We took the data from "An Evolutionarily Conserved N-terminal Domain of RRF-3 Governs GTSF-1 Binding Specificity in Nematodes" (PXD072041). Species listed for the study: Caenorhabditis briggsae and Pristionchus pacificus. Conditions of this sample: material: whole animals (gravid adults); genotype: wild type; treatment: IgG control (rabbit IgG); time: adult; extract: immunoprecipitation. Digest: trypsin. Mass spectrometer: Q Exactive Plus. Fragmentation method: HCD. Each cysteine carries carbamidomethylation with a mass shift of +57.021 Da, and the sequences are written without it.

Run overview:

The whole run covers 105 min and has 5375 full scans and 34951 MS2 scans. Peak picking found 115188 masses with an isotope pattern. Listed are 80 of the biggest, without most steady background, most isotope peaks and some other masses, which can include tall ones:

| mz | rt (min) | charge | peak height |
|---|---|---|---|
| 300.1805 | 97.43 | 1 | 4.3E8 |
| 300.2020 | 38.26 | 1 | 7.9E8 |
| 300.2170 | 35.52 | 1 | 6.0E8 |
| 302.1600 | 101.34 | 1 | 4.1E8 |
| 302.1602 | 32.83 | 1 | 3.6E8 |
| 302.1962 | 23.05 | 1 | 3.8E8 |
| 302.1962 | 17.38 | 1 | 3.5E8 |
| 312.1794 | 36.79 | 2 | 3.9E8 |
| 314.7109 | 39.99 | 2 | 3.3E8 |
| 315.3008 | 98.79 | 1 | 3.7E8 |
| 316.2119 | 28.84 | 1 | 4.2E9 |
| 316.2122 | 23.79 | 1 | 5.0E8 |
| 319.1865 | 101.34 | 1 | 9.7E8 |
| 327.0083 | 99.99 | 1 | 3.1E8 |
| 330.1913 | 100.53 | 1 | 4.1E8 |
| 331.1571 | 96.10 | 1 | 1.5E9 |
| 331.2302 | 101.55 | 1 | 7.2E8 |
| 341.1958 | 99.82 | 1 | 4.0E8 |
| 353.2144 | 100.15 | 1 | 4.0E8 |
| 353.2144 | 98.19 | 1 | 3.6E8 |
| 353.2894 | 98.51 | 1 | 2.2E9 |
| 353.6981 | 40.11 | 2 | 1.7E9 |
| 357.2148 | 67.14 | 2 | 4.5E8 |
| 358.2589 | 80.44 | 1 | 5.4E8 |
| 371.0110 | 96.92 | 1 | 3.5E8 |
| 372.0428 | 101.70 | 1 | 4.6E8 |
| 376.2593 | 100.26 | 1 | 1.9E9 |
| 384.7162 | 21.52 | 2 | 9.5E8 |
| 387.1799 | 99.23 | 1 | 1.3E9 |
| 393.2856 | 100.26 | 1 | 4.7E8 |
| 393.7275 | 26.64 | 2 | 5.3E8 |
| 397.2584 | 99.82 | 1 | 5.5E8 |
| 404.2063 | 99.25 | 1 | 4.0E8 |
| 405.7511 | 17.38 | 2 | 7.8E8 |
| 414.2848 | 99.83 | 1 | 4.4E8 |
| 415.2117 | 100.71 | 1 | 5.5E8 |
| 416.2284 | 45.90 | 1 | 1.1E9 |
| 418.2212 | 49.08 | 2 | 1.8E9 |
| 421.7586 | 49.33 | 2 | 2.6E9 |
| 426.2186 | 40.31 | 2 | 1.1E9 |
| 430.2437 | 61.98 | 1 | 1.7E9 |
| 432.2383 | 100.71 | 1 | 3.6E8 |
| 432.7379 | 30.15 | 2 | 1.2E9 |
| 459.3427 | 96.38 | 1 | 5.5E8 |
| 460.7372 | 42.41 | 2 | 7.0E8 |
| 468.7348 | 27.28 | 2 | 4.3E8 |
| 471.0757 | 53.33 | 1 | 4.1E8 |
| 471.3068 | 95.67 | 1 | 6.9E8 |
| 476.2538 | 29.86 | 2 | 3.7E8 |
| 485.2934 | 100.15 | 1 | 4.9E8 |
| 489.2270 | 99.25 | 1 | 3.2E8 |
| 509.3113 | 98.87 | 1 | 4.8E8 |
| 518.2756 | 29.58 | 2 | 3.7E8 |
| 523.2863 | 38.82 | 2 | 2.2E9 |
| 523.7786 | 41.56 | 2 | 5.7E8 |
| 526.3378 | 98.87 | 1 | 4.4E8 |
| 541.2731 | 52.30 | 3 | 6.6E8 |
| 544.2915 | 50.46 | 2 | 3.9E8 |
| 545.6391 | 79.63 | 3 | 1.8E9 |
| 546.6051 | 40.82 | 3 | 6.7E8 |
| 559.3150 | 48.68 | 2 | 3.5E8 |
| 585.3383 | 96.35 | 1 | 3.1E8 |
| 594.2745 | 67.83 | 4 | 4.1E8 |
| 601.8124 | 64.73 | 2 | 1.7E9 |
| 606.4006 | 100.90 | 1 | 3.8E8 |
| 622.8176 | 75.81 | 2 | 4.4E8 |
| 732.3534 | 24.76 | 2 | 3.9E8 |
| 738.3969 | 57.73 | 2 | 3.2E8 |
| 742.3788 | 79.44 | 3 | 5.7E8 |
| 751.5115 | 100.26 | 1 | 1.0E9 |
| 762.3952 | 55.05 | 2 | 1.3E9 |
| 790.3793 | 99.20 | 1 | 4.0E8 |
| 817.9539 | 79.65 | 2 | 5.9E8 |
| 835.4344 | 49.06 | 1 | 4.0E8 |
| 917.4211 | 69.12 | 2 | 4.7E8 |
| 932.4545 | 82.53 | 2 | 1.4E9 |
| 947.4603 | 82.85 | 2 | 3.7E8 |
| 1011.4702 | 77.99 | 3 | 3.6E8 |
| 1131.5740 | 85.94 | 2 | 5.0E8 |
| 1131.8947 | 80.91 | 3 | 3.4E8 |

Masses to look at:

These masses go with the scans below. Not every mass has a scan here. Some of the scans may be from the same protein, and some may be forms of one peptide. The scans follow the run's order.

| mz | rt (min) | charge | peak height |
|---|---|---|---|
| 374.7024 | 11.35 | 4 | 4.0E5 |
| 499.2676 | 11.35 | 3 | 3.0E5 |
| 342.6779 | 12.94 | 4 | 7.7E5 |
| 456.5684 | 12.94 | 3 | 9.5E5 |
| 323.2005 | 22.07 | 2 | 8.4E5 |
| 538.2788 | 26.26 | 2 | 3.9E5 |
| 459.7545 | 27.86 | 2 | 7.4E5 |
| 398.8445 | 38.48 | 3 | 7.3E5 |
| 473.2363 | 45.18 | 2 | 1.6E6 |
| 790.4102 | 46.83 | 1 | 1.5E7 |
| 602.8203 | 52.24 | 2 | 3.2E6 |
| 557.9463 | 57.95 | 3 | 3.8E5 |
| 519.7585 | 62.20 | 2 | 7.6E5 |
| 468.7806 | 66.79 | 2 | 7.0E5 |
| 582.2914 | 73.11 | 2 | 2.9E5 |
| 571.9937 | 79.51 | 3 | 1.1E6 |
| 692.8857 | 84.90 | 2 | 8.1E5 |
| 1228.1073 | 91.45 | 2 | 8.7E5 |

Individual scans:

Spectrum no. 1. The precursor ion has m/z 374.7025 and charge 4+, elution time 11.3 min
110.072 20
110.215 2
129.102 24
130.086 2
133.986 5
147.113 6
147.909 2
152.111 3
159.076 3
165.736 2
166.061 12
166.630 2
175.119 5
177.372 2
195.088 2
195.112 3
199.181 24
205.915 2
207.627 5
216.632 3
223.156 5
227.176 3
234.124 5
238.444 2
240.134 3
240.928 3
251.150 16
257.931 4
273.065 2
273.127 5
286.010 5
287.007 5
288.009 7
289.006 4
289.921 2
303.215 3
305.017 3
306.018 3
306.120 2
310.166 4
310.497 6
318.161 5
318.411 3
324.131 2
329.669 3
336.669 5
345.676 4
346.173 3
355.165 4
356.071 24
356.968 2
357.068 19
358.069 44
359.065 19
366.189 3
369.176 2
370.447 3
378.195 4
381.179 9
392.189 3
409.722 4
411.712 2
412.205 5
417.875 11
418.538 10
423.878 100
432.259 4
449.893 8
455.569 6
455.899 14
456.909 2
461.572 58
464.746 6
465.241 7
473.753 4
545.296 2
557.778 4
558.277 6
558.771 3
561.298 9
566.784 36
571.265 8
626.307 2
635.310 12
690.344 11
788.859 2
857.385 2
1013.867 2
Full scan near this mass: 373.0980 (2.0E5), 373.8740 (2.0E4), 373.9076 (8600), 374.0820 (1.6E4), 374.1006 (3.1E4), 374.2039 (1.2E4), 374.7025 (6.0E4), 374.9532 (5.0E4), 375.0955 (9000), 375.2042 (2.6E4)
Best match: IIHGEQKEEERK (secure, 99%)
Ions assigned: y10+++ (423.878), y11+++ (461.572), y9++ (566.784), y1-H2O (129.102), a2 (199.181), Imm-H (110.072), internal IH (251.150), y10++ (635.310), y5 (690.344), y4 (561.298), y7-NH3++ (465.241), y1 (147.113), y7-H2O++ (464.746), y9-NH3++ (558.277), y10++++ (318.161), y5-H2O++ (336.669), internal IH-CO (223.156), y3-H2O++ (207.627), y6++ (409.722), y3 (432.259), y5++ (345.676), y7++ (473.753), y9+++ (378.195), y9-H2O++ (557.778), y10++++ M+1 (318.411), y3++ (216.632), prec-NH3++++ (370.447), b2 (227.176), y2++ (152.111), y2 (303.215), internal HGE (324.131), internal HGE-H2O (306.120), y10-H2O++ (626.307), internal HG (195.088), y1-NH3 (130.086)

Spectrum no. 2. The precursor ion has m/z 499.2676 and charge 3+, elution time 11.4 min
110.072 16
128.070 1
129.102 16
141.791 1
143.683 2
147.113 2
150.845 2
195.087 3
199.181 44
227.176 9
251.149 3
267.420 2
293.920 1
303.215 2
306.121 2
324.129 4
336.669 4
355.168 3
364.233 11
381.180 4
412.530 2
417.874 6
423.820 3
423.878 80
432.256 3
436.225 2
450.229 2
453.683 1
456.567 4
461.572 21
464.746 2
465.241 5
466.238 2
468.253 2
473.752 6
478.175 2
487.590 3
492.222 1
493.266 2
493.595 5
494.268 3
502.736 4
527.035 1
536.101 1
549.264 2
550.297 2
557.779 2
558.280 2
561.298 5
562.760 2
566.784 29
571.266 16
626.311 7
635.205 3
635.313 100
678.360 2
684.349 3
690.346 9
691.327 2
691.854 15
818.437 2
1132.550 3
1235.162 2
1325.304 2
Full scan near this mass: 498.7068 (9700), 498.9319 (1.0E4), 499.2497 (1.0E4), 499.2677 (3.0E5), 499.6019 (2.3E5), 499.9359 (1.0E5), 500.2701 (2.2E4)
Same neutral mass as scan 1, at another charge and at about the same time. Shared peaks include scan 1's y3, y4, y5, y7++, y9++, y10++, y10+++ and y11+++.
Best match: IIHGEQKEEERK (secure, 99%)
Ions assigned: y10++ (635.313), y10+++ (423.878), a2 (199.181), y9++ (566.784), y11+++ (461.572), y1-H2O (129.102), Imm-H (110.072), y11++ (691.854), b3 (364.233), y5 (690.346), b2 (227.176), y10-H2O++ (626.311), y7++ (473.752), y4 (561.298), y7-NH3++ (465.241), prec-NH3+++ (493.595), y5-H2O++ (336.669), internal HGE (324.129), y9 (1132.550), y3 (432.256), internal HG (195.087), internal IH (251.149), y9-H2O++ M+1 (558.280), b6 (678.360), y9-H2O++ (557.779), y7-H2O++ (464.746), y2 (303.215), y1 (147.113), prec-H2O+++ (493.266), y6 (818.437), b5 (550.297), internal HGE-H2O (306.121), b8++ (468.253)

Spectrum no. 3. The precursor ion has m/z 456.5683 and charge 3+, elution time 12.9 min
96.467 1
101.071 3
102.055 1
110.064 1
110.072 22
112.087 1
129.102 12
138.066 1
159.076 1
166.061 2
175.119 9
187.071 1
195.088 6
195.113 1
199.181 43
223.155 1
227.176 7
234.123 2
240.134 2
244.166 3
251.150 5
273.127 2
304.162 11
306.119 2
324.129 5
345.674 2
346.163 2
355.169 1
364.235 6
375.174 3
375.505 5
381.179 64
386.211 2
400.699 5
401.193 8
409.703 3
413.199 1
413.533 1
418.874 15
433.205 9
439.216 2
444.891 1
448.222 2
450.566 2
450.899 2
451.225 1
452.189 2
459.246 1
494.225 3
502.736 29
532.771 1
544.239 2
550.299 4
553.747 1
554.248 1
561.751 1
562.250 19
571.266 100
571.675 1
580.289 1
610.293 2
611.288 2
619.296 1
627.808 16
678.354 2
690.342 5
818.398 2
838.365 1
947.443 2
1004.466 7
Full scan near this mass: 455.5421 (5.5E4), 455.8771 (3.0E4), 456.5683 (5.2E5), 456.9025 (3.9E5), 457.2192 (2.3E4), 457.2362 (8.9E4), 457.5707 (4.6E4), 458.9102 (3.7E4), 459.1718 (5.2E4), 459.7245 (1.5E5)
Against scan 1, this peptide measures about 128.10 Da lighter. Recurring here: that scan's b2. Moved by the same mass, divided by the ion's charge: that scan's y2 to 175.119 (y1 here), y3 to 304.162 (y2 here), y4 to 433.205 (y3 here), y5 to 562.250 (y4 here), y6++ to 345.674 (y5++ here).
Best match: IIHGEQKEEER (secure, 99%)
Ions assigned: y9++ (571.266), y9+++ (381.179), a2 (199.181), y8++ (502.736), Imm-H (110.072), y4 (562.250), y10++ (627.808), y10+++ (418.874), y2 (304.162), y3 (433.205), y1 (175.119), y6-NH3++ (401.193), b2 (227.176), y8 (1004.466), internal HG (195.088), b3 (364.235), y6-H2O++ (400.699), internal IH (251.150), internal HGE (324.129), y5 (690.342), b5 (550.299), y6++ (409.703), y8-NH3++ (494.225), Imm-Q (101.071), internal HGEQ (452.189), y5++ (345.674), b6 (678.354), prec-H2O+++ M+1 (450.899), internal HGE-H2O (306.119), prec-H2O+++ (450.566), y4-H2O (544.239), y6 (818.398), y7 (947.443), internal IH-CO (223.155), y10-NH3++ (619.296), internal GE-CO (159.076), Imm-E (102.055), b9++ (532.771), internal GE (187.071), Imm-R-NH3 (112.087), b8-H2O++ (459.246)

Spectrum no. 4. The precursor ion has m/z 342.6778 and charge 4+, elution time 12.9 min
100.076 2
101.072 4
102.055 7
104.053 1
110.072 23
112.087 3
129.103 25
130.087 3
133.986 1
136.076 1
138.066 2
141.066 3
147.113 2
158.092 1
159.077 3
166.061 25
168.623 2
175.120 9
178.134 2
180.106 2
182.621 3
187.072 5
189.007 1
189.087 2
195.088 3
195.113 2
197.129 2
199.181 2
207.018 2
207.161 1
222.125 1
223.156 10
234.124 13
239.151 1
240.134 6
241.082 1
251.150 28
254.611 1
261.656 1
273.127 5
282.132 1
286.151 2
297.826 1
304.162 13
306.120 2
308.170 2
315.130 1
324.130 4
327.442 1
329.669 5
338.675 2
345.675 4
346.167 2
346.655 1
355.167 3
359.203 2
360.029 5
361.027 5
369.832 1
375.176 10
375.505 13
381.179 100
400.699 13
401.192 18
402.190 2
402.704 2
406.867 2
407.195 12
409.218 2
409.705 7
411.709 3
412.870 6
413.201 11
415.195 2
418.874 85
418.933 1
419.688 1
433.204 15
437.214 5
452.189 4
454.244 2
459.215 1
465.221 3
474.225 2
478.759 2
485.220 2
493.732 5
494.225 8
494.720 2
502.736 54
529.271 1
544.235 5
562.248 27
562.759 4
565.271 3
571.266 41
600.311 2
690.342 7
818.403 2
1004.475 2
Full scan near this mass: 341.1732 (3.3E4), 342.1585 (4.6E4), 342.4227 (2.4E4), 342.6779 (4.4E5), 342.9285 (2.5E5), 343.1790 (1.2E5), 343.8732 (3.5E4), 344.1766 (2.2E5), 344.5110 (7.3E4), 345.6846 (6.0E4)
Same neutral mass as scan 3, in a different charge state and at about the same time. Shared peaks include that scan's y5, y5++, y6, y6++, y8++, y9++, y9+++ and y10+++.
Best match: IIHGEQKEEER (secure, 99%)
Ions assigned: y9+++ (381.179), y10+++ (418.874), y8++ (502.736), y9++ (571.266), internal IH (251.150), y4 (562.248), Imm-H (110.072), y6-NH3++ (401.192), y3 (433.204), y2 (304.162), y6-H2O++ (400.699), internal IH-CO (223.156), y1 (175.120), y8-NH3++ (494.225), y6++ (409.705), y5 (690.342), Imm-E (102.055), y8-H2O++ (493.732), y4-H2O (544.235), internal IHGE (437.214), internal GE (187.072), Imm-Q (101.072), internal HGE (324.130), y5++ (345.675), internal HGEQ (452.189), internal GE-CO (159.077), b3++ (182.621), internal HG (195.088), y7-H2O++ (465.221), Imm-R-NH3 (112.087), y6 (818.403), y3-H2O (415.195), a2 (199.181), internal IHG (308.170), y2-H2O (286.151), y7++ (474.225), internal HGE-H2O (306.120), internal GEQ (315.130), y1-NH3 (158.092)

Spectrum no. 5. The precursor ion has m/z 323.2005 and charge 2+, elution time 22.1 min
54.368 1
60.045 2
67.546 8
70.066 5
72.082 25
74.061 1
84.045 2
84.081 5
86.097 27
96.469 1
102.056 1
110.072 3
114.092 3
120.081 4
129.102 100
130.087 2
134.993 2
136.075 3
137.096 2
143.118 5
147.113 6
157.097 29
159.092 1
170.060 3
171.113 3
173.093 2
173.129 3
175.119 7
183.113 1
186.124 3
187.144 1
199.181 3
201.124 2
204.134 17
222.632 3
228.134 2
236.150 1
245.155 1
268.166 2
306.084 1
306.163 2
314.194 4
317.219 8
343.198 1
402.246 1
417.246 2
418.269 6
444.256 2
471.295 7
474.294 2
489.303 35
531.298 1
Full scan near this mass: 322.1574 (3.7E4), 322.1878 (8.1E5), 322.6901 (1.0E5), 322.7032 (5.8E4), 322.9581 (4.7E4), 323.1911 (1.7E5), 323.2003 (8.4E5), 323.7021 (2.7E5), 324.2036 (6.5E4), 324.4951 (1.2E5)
Best match: GVATIGK (favoured, 75%)
Ions assigned: a2 (129.102), y5 (489.303), b2 (157.097), Imm-L/I (86.097), Imm-V (72.082), y2 (204.134), y3 (317.219), y5-H2O (471.295), y4 (418.269), y1 (147.113), Imm-K-NH3 (84.081), internal VA-CO (143.118), prec-H2O++ (314.194), y2-H2O (186.124), internal VA (171.113), internal AT (173.093), y1-NH3 (130.087), b3 (228.134), y4-NH3++ (201.124), y5++ (245.155), internal ATIG (343.198), Imm-T (74.061), y5-H2O++ (236.150)

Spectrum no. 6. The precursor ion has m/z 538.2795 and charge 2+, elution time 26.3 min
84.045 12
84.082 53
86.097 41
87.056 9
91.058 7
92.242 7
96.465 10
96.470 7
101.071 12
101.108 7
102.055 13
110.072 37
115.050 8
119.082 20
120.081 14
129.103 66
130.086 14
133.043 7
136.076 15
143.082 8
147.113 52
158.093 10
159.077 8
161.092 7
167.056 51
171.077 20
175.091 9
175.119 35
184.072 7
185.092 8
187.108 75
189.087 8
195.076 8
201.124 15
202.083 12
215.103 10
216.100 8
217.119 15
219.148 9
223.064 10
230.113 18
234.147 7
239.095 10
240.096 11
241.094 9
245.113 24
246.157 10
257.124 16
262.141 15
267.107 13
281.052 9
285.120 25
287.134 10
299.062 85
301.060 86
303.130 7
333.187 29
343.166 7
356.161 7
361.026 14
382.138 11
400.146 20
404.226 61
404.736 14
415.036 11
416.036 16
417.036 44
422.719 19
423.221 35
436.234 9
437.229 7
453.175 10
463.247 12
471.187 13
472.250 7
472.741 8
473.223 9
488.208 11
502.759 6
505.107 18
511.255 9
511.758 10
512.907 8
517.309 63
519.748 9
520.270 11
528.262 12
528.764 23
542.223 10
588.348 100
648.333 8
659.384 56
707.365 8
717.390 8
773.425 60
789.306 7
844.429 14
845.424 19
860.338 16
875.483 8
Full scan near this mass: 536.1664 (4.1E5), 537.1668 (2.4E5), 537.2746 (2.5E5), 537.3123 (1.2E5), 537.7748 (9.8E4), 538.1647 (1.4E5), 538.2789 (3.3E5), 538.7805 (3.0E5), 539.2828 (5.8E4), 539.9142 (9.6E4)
Best match: GGSTNAALASAR (secure, 99%)
Ions assigned: y6 (588.348), y5 (517.309), y4 (404.226), y8 (773.425), y7 (659.384), Imm-L/I (86.097), y1 (175.119), y3 (333.187), b4-H2O (285.120), b5-NH3 (400.146), internal ASA (230.113), internal NAA (257.124), b6-NH3 (471.187), b3 (202.083), b6 (488.208), y2 (246.157), b7-NH3 (542.223), y1-NH3 (158.093), internal TNA (287.134), a2 (87.056), b2 (115.050), y10-NH3++ (472.741), y10-H2O++ (472.250), b4 (303.130), b3-H2O (184.072)

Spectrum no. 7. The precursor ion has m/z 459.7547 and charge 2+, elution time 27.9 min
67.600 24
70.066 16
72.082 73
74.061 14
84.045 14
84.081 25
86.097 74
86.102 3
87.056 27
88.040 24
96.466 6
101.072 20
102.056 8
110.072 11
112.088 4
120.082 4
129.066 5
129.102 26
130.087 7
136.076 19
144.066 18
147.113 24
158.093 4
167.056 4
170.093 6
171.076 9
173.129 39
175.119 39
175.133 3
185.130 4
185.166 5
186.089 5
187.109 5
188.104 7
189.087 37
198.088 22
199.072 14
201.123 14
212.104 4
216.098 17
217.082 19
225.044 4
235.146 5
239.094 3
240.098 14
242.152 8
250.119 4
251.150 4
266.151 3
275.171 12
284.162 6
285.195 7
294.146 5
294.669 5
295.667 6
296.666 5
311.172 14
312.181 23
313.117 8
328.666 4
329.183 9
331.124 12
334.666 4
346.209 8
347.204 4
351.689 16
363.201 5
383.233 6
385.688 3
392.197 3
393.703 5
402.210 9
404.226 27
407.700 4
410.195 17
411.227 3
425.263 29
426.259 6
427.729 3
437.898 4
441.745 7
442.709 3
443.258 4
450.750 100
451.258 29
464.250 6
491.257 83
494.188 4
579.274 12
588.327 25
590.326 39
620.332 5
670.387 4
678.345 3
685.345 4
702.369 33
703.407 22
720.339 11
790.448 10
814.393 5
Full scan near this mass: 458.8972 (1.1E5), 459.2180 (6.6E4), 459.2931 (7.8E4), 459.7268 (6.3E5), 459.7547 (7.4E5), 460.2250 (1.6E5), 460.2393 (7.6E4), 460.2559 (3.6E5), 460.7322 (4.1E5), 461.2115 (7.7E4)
Best match: QSIVSGATR (secure, 99%)
Ions assigned: prec-H2O++ (450.750), y5 (491.257), Imm-L/I (86.097), Imm-V (72.082), y1 (175.119), y6 (590.326), internal SI-CO (173.129), y4 (404.226), y7 (703.407), b2-H2O (198.088), a1 (101.072), b2 (216.098), Imm-Q-NH3 (84.045), internal SI (201.123), b3-H2O (311.172), Imm-T (74.061), b2-NH3 (199.072), y8 (790.448), b3 (329.183), a2 (188.104), y6++ (295.667), internal VS (187.109), internal GA (129.066), y1-NH3 (158.093), y3 (347.204), Imm-R-NH3 (112.088), b4-NH3 (411.227)

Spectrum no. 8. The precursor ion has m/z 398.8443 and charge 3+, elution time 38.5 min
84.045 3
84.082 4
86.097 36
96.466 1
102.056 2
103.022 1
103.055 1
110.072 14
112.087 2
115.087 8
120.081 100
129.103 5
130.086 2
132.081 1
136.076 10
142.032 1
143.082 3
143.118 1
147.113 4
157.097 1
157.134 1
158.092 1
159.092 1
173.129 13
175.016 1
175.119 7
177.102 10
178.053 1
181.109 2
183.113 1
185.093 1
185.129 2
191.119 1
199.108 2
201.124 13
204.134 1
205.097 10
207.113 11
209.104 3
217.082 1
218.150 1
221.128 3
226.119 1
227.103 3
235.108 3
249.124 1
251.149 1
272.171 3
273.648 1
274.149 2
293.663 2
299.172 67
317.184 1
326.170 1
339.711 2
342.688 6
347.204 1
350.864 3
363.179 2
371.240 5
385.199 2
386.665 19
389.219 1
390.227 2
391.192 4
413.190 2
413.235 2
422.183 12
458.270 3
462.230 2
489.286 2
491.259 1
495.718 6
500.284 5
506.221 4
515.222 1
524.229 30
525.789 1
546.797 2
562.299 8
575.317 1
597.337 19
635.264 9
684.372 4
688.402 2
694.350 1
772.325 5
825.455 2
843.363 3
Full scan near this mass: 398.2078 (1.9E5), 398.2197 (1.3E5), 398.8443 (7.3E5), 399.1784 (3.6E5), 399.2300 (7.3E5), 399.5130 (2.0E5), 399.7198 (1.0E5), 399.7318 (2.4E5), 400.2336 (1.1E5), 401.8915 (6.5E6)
Best match: FGFAHEDSER (secure, 99%)
Ions assigned: Imm-F (120.081), y9++ (524.229), y6++ (386.665), Imm-H (110.072), y7++ (422.183), b2 (205.097), a2 (177.102), y5 (635.264), y1 (175.119), y8++ (495.718), y6 (772.325), y4 (506.221), y3 (391.192), y7 (843.363), internal AH (209.104), Imm-E-H2O (84.045), Imm-E (102.056), Imm-R-NH3 (112.087), internal GFAH (413.190), internal AH-CO (181.109), y9-H2O++ (515.222), y1-NH3 (158.092), internal SE (217.082)

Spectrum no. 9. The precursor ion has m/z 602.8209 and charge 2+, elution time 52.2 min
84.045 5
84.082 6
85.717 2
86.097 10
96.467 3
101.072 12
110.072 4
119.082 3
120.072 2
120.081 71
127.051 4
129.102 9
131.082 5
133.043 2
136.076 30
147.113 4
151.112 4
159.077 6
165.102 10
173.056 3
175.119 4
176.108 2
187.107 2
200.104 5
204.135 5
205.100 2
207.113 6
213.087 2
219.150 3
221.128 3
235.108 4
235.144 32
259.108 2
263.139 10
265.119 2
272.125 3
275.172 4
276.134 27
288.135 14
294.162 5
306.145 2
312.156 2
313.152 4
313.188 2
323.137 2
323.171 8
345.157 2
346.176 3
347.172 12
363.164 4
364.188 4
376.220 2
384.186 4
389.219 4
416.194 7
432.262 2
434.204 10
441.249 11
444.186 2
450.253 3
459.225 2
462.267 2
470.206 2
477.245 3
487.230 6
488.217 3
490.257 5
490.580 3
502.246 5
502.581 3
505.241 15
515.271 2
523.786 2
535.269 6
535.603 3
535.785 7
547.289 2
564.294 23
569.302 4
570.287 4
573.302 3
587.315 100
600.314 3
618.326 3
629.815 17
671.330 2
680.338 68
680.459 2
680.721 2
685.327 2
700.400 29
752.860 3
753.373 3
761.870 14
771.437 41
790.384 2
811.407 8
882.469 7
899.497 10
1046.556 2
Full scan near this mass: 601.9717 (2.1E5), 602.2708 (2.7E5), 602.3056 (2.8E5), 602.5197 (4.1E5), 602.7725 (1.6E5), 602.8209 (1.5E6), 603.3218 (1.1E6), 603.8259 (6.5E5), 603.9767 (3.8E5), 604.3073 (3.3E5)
Best match: ASFQAIPTNAGK (secure, 99%)
Ions assigned: y6 (587.315), Imm-F (120.081), y8 (771.437), y7 (700.400), internal FQ (276.134), b5 (505.241), b3-H2O (288.135), internal FQA (347.172), Imm-Q (101.072), y9-H2O++ (441.249), Imm-L/I (86.097), b4 (434.204), y9 (899.497), y1-H2O (129.102), y9-NH3 (882.469), b4-H2O (416.194), internal SF-CO (207.113), b2 (159.077), Imm-K-NH3 (84.082), b5-H2O (487.230), Imm-Q-NH3 (84.045), y2 (204.135), y6++ (294.162), internal QA (200.104), a2 (131.082), y3 (275.172), internal SFQ (363.164), y1 (147.113), y4 (389.219), internal SF (235.108), y6-H2O (569.302), internal PTN (313.152), internal PTNA (384.186), y6-NH3 (570.287), b5-NH3 (488.217), y9++ (450.253), b6 (618.326), b6-H2O (600.314), a5 (477.245), y10-NH3++ (515.271), internal QAI (313.188), b3 (306.145), y2-NH3 (187.107), internal SFQ-H2O (345.157), y10++ (523.786), y10 (1046.556)

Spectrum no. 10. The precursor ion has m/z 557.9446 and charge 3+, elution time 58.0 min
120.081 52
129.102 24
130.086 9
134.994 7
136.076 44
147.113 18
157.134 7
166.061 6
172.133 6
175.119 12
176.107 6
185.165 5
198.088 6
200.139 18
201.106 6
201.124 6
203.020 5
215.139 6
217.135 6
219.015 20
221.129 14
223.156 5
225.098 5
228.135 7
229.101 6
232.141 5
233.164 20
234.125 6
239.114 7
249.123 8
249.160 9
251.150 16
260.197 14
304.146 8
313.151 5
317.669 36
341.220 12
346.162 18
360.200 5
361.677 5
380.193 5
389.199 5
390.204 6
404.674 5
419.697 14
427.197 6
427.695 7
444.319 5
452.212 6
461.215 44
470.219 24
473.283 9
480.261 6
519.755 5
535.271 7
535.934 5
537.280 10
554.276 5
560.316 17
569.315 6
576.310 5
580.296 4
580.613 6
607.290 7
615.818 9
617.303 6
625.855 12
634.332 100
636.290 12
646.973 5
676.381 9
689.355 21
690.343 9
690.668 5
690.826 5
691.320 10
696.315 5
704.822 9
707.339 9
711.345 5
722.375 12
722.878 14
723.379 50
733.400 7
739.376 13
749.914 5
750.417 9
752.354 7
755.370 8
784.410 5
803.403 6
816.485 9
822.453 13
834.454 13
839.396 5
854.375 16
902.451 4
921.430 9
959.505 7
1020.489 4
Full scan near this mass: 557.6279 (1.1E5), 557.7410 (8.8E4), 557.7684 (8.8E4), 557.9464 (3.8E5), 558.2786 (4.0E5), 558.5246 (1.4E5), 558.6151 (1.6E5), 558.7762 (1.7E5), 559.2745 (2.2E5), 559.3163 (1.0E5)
Best match: LHSSHEFTVPFNTR (secure, 99%)
Ions assigned: y5 (634.332), Imm-F (120.081), b8-H2O++ (461.215), y5++ (317.669), b8++ (470.219), b6++ (346.162), b2 (251.150), b7++ (419.697), y7 (834.454), y1 (175.119), b6 (691.320), y4 (537.280), b8-H2O (921.430), y6 (733.400), y3 (390.204), y5-NH3 (617.303), y12++ (711.345), a2 (223.156), b9++ (519.755), b9-H2O (1020.489)
Probably mixed in: HTEKEPMFAAEHVYSIQGR/4 at m/z 558.27, with y2 (232.141), b2 (239.114), y3 (360.200), y4 (473.283), y5 (560.316), y6 (723.379), y7 (822.453), y8 (959.505)

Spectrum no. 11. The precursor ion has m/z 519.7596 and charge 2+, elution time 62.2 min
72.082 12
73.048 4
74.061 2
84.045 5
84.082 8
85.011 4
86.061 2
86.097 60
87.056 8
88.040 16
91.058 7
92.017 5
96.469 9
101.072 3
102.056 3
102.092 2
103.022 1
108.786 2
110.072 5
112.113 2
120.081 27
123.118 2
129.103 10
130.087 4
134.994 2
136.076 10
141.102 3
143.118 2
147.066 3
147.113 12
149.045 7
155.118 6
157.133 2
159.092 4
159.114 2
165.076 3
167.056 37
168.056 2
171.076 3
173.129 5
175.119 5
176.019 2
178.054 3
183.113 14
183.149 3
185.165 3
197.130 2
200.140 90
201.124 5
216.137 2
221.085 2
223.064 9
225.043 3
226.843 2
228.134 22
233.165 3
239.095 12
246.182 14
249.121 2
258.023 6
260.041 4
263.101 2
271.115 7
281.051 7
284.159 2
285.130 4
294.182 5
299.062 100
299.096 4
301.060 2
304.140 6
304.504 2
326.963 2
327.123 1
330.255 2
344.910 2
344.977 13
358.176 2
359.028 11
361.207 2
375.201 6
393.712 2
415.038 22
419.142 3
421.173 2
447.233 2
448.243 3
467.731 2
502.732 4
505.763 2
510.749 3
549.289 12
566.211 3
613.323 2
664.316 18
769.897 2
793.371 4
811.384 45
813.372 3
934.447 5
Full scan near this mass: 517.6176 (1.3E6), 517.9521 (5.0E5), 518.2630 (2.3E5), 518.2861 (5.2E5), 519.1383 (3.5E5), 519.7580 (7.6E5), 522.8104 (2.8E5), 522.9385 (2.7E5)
Best match: NLFDTSDVK (secure, 99%)
Ions assigned: a2 (200.140), Imm-L/I (86.097), y7 (811.384), Imm-F (120.081), b2 (228.134), y6 (664.316), Imm-D (88.040), y2 (246.182), Imm-V (72.082), y5 (549.289), y1 (147.113), y1-H2O (129.103), Imm-K-NH3 (84.082), a1 (87.056), b3 (375.201), y7-H2O (793.371), y1-NH3 (130.087), prec-H2O++ (510.749), internal DTSD (419.142), y4 (448.243), internal FD (263.101), Imm-T (74.061), y3 (361.207), b3-NH3 (358.176)

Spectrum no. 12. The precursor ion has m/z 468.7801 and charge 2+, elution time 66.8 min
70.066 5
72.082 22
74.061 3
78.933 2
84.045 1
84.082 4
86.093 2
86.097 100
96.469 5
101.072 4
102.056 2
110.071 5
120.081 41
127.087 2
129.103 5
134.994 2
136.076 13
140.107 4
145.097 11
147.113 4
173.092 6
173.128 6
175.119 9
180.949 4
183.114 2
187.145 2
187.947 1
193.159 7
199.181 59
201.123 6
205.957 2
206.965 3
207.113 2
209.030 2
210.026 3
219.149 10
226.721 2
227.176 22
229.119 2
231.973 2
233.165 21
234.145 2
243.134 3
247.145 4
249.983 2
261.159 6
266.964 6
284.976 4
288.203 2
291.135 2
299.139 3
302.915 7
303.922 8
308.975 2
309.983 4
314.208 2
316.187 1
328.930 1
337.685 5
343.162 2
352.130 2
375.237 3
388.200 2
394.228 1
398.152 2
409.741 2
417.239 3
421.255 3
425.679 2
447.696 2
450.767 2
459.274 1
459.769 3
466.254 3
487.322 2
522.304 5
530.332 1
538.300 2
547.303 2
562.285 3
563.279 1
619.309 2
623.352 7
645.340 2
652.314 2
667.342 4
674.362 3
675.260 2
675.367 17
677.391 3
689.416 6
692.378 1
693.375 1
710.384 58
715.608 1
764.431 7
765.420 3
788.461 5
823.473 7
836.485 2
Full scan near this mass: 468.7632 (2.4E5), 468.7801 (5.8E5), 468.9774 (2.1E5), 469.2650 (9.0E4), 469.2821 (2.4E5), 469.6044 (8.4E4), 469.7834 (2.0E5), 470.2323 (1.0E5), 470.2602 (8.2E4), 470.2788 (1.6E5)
Best match: LLSTTVFR (probable, 85%)
Ions assigned: Imm-L/I (86.097), a2 (199.181), y6 (710.384), Imm-F (120.081), Imm-V (72.082), b2 (227.176), internal VF-CO (219.149), y1 (175.119), y7 (823.473), y5 (623.352), internal LS-CO (173.128), internal LS (201.123), y4 (522.304), internal VF (247.145), Imm-T (74.061), y3 (421.255), b3 (314.208), internal LS-H2O (183.114), y6-H2O (692.378)

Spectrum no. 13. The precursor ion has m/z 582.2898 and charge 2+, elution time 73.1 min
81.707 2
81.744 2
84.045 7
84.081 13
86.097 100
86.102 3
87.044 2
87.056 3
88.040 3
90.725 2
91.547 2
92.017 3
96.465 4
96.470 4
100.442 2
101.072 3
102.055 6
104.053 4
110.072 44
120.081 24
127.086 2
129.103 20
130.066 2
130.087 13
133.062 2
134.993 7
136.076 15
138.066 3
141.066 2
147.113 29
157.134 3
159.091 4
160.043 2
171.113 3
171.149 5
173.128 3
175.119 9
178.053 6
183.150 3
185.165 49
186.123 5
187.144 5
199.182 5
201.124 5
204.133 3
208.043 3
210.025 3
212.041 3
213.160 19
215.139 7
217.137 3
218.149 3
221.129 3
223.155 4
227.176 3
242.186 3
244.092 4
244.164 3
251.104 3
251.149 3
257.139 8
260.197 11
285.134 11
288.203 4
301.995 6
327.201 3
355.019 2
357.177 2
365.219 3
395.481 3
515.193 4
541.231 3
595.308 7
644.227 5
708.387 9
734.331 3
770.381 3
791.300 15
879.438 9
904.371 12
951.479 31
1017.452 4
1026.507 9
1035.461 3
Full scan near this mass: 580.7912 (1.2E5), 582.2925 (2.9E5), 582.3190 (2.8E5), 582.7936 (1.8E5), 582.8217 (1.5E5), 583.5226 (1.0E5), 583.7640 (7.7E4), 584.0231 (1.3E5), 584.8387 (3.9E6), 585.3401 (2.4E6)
Best match: HFDDEFILK (secure, 99%)
Ions assigned: Imm-L/I (86.097), Imm-H (110.072), y1 (147.113), Imm-F (120.081), y1-H2O (129.103), b6 (791.300), y1-NH3 (130.087), Imm-K-NH3 (84.081), b7 (904.371), b2 (285.134), y2 (260.197), y8 (1026.507), y7 (879.438), a2 (257.139), Imm-E-H2O (84.045), Imm-E (102.055), b5 (644.227), internal IL-CO (199.182), b4 (515.193), b8 (1017.452), y2-H2O (242.186), internal IL (227.176), Imm-D (88.040)

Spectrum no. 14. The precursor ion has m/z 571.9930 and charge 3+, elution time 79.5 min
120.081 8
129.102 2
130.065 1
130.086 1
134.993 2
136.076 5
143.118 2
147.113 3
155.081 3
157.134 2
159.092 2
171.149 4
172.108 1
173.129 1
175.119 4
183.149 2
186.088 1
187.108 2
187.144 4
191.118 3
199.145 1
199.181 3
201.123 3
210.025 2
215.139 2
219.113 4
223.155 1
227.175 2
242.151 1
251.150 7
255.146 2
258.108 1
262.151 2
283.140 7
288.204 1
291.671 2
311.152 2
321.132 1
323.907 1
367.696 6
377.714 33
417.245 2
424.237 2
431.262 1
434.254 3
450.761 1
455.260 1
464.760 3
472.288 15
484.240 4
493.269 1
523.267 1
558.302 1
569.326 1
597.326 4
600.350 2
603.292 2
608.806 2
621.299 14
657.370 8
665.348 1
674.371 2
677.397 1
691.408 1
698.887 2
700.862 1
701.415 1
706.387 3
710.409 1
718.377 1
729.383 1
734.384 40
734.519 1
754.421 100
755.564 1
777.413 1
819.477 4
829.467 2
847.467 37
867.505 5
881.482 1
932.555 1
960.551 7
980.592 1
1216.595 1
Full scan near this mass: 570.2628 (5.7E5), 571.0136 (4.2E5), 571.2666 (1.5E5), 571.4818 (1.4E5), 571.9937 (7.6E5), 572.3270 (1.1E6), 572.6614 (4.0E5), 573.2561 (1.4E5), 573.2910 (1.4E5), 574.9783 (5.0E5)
Best match: HLPDSALLIPGQPLSR (secure, 99%)
Ions assigned: y7 (754.421), b7 (734.384), b8 (847.467), y7++ (377.714), y4 (472.288), b6 (621.299), y6 (657.370), b9 (960.551), internal PGQ (283.140), b2 (251.150), b7++ (367.696), y8 (867.505), y1 (175.119), internal PDSALL (597.326), a8 (819.477), internal PDSAL (484.240), internal LL-CO (199.181), internal LS (201.123), y8++ (434.254), internal PG (155.081), a7 (706.387), y2 (262.151), b6-H2O (603.292), b8++ (424.237), b6++ (311.152), internal LL (227.175), y5-H2O++ (291.671), y5 (600.350), a2 (223.155), internal LS-CO (173.129), y4-NH3 (455.260), a9 (932.555), internal GQ (186.088), y9 (980.592)

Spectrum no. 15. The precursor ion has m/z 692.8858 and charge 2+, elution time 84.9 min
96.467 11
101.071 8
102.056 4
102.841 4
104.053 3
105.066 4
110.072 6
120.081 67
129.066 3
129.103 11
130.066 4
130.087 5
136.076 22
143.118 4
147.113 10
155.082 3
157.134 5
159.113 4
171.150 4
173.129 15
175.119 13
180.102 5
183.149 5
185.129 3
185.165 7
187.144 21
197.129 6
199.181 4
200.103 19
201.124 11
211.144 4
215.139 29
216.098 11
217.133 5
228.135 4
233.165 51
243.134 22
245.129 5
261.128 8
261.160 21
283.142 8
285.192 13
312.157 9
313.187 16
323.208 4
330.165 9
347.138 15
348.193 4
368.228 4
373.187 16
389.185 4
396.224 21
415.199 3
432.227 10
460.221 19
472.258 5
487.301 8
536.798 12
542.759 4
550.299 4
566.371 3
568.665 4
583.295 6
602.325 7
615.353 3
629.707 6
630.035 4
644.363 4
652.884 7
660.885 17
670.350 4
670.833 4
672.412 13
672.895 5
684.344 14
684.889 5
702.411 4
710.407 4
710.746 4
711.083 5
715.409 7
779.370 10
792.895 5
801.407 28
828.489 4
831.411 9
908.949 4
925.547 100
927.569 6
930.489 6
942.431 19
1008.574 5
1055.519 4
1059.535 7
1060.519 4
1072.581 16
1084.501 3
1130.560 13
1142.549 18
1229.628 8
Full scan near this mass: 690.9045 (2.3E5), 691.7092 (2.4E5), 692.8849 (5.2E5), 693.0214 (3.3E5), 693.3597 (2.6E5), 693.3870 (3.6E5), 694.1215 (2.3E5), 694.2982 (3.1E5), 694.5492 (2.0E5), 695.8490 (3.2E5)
Best match: AGALM(ox)PLLDLAQR (secure, 99%)
Ions assigned: y8 (925.547), b5-CH4SO (396.224), b5 (460.221), b3 (200.103), prec-CH4SO++ (660.885), b4 (313.187), y9 (1072.581), a4 (285.192), y1 (175.119), y9++ (536.798), a5 (432.227), a2 (101.071), y4 (487.301), y5 (602.325), y6 (715.409), y7 (828.489), internal GALM(ox) (389.185), b2 (129.066), Imm-M (104.053)

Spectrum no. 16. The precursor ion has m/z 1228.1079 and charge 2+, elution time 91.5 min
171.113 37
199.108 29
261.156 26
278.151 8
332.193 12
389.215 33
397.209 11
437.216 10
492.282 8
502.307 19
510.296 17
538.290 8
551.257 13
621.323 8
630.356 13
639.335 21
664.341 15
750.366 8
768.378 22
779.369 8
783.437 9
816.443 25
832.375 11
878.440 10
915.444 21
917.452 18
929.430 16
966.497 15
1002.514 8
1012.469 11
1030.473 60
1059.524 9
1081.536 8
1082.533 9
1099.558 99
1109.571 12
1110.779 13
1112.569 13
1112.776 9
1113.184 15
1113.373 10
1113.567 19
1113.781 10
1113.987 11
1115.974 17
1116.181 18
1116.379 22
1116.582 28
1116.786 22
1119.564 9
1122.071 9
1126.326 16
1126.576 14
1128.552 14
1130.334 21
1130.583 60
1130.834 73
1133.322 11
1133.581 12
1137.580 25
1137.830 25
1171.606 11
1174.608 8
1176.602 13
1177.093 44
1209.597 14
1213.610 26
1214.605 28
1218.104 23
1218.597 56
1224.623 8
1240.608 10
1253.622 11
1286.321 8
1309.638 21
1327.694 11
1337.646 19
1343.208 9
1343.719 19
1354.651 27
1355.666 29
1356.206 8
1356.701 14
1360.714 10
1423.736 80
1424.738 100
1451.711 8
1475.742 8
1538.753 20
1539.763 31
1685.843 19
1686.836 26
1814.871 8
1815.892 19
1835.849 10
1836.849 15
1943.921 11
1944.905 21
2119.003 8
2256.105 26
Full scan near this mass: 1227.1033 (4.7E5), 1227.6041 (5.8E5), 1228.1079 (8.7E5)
Best match: TPPTLEEFDPLNPGEWQLGAGGK isolated at M+2 (secure, 99%)
Ions assigned: y14 M+1 (1424.738), y11 (1099.558), y14 (1423.736), b9 (1030.473), prec-NH3++ (1218.597), a2 (171.113), y5 (389.215), y15 M+1 (1539.763), b12 M+1 (1355.666), b2 (199.108), y12 M+1 (1214.605), b12 (1354.651), y12 (1213.610), y3 (261.156), y16 M+1 (1686.836), y8 (816.443), prec-H2O++ (1218.104), b7 (768.378), b6 (639.335), b8 (915.444), y15 (1538.753), b12-NH3 (1337.646), y6 (502.307), y16 (1685.843), b5 (510.296), y7 (630.356), y4 (332.193), b4 (397.209), y18 (1943.921), b9-H2O (1012.469), b11 (1240.608), y11-NH3 (1082.533), b13 (1451.711), internal PPTLE (538.290), b7-H2O (750.366), b6-H2O (621.323), y10 (1002.514), b3-H2O (278.151), b5-H2O (492.282), y17 (1814.871), y11-H2O (1081.536)

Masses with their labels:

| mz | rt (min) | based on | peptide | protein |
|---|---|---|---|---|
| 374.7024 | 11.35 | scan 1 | IIHGEQKEEERK | Uncharacterized protein (A0A2A6D093) |
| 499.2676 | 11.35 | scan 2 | IIHGEQKEEERK | Uncharacterized protein (A0A2A6D093) |
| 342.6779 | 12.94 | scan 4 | IIHGEQKEEER | Uncharacterized protein (A0A2A6D093) |
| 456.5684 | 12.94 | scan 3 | IIHGEQKEEER | Uncharacterized protein (A0A2A6D093) |
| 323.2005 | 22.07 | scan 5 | GVATIGK (uncertain) | Uncharacterized protein (A0A8R1V2P9), if the peptide is right |
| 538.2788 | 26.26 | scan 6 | GGSTNAALASAR | E3 ubiquitin-protein ligase (A0A2A6C3I4) |
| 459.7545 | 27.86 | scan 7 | QSIVSGATR | Ina-1 (A0A2A6BQ80) |
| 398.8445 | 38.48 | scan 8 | FGFAHEDSER | Ina-1 (A0A2A6BQ80) |
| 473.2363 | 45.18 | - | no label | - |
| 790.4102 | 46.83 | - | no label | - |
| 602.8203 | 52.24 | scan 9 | ASFQAIPTNAGK | Uncharacterized protein (A0A8R1V2P9) |
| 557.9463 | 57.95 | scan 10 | LHSSHEFTVPFNTR | Ina-1 (A0A2A6BQ80) |
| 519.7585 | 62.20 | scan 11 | NLFDTSDVK | Ina-1 (A0A2A6BQ80) |
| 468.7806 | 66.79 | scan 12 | LLSTTVFR | Ina-1 (A0A2A6BQ80) |
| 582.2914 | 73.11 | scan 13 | HFDDEFILK | E3 ubiquitin-protein ligase (A0A2A6C3I4) |
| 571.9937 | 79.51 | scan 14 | HLPDSALLIPGQPLSR | Uncharacterized protein (A0A2A6D093) |
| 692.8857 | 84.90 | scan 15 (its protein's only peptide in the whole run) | AGALM(ox)PLLDLAQR | tRNA (guanine(10)-N(2))-methyltransferase TRMT11 (A0A2A6BG16) (rests on one peptide) |
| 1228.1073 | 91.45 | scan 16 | TPPTLEEFDPLNPGEWQLGAGGK isolated at M+2 | Uncharacterized protein (A0A8R1V2P9) |

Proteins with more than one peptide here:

- Scans 1, 2, 3, 4 and 14: 3 peptides of Uncharacterized protein (WBGene00276830, A0A2A6D093, Pristionchus pacificus). These scans cover residues 24-39 and 210-221 of its 230 residues.
- Scans 6 and 13: 2 peptides of E3 ubiquitin-protein ligase (WBGene00091716, A0A2A6C3I4, Pristionchus pacificus). These scans cover residues 1931-1939 and 2186-2197 of its 2639 residues.
- Scans 7, 8, 10, 11 and 12: 5 peptides of Ina-1 (WBGene00092039, A0A2A6BQ80, Pristionchus pacificus). These scans cover residues 262-270, 282-289, 303-321 and 687-700 of its 1179 residues.
- Scans 9 and 16: 2 peptides of Uncharacterized protein (WBGene00304253, A0A8R1V2P9, Pristionchus pacificus). These scans cover residues 19-53 of its 145 residues. Scan 5 may belong here too.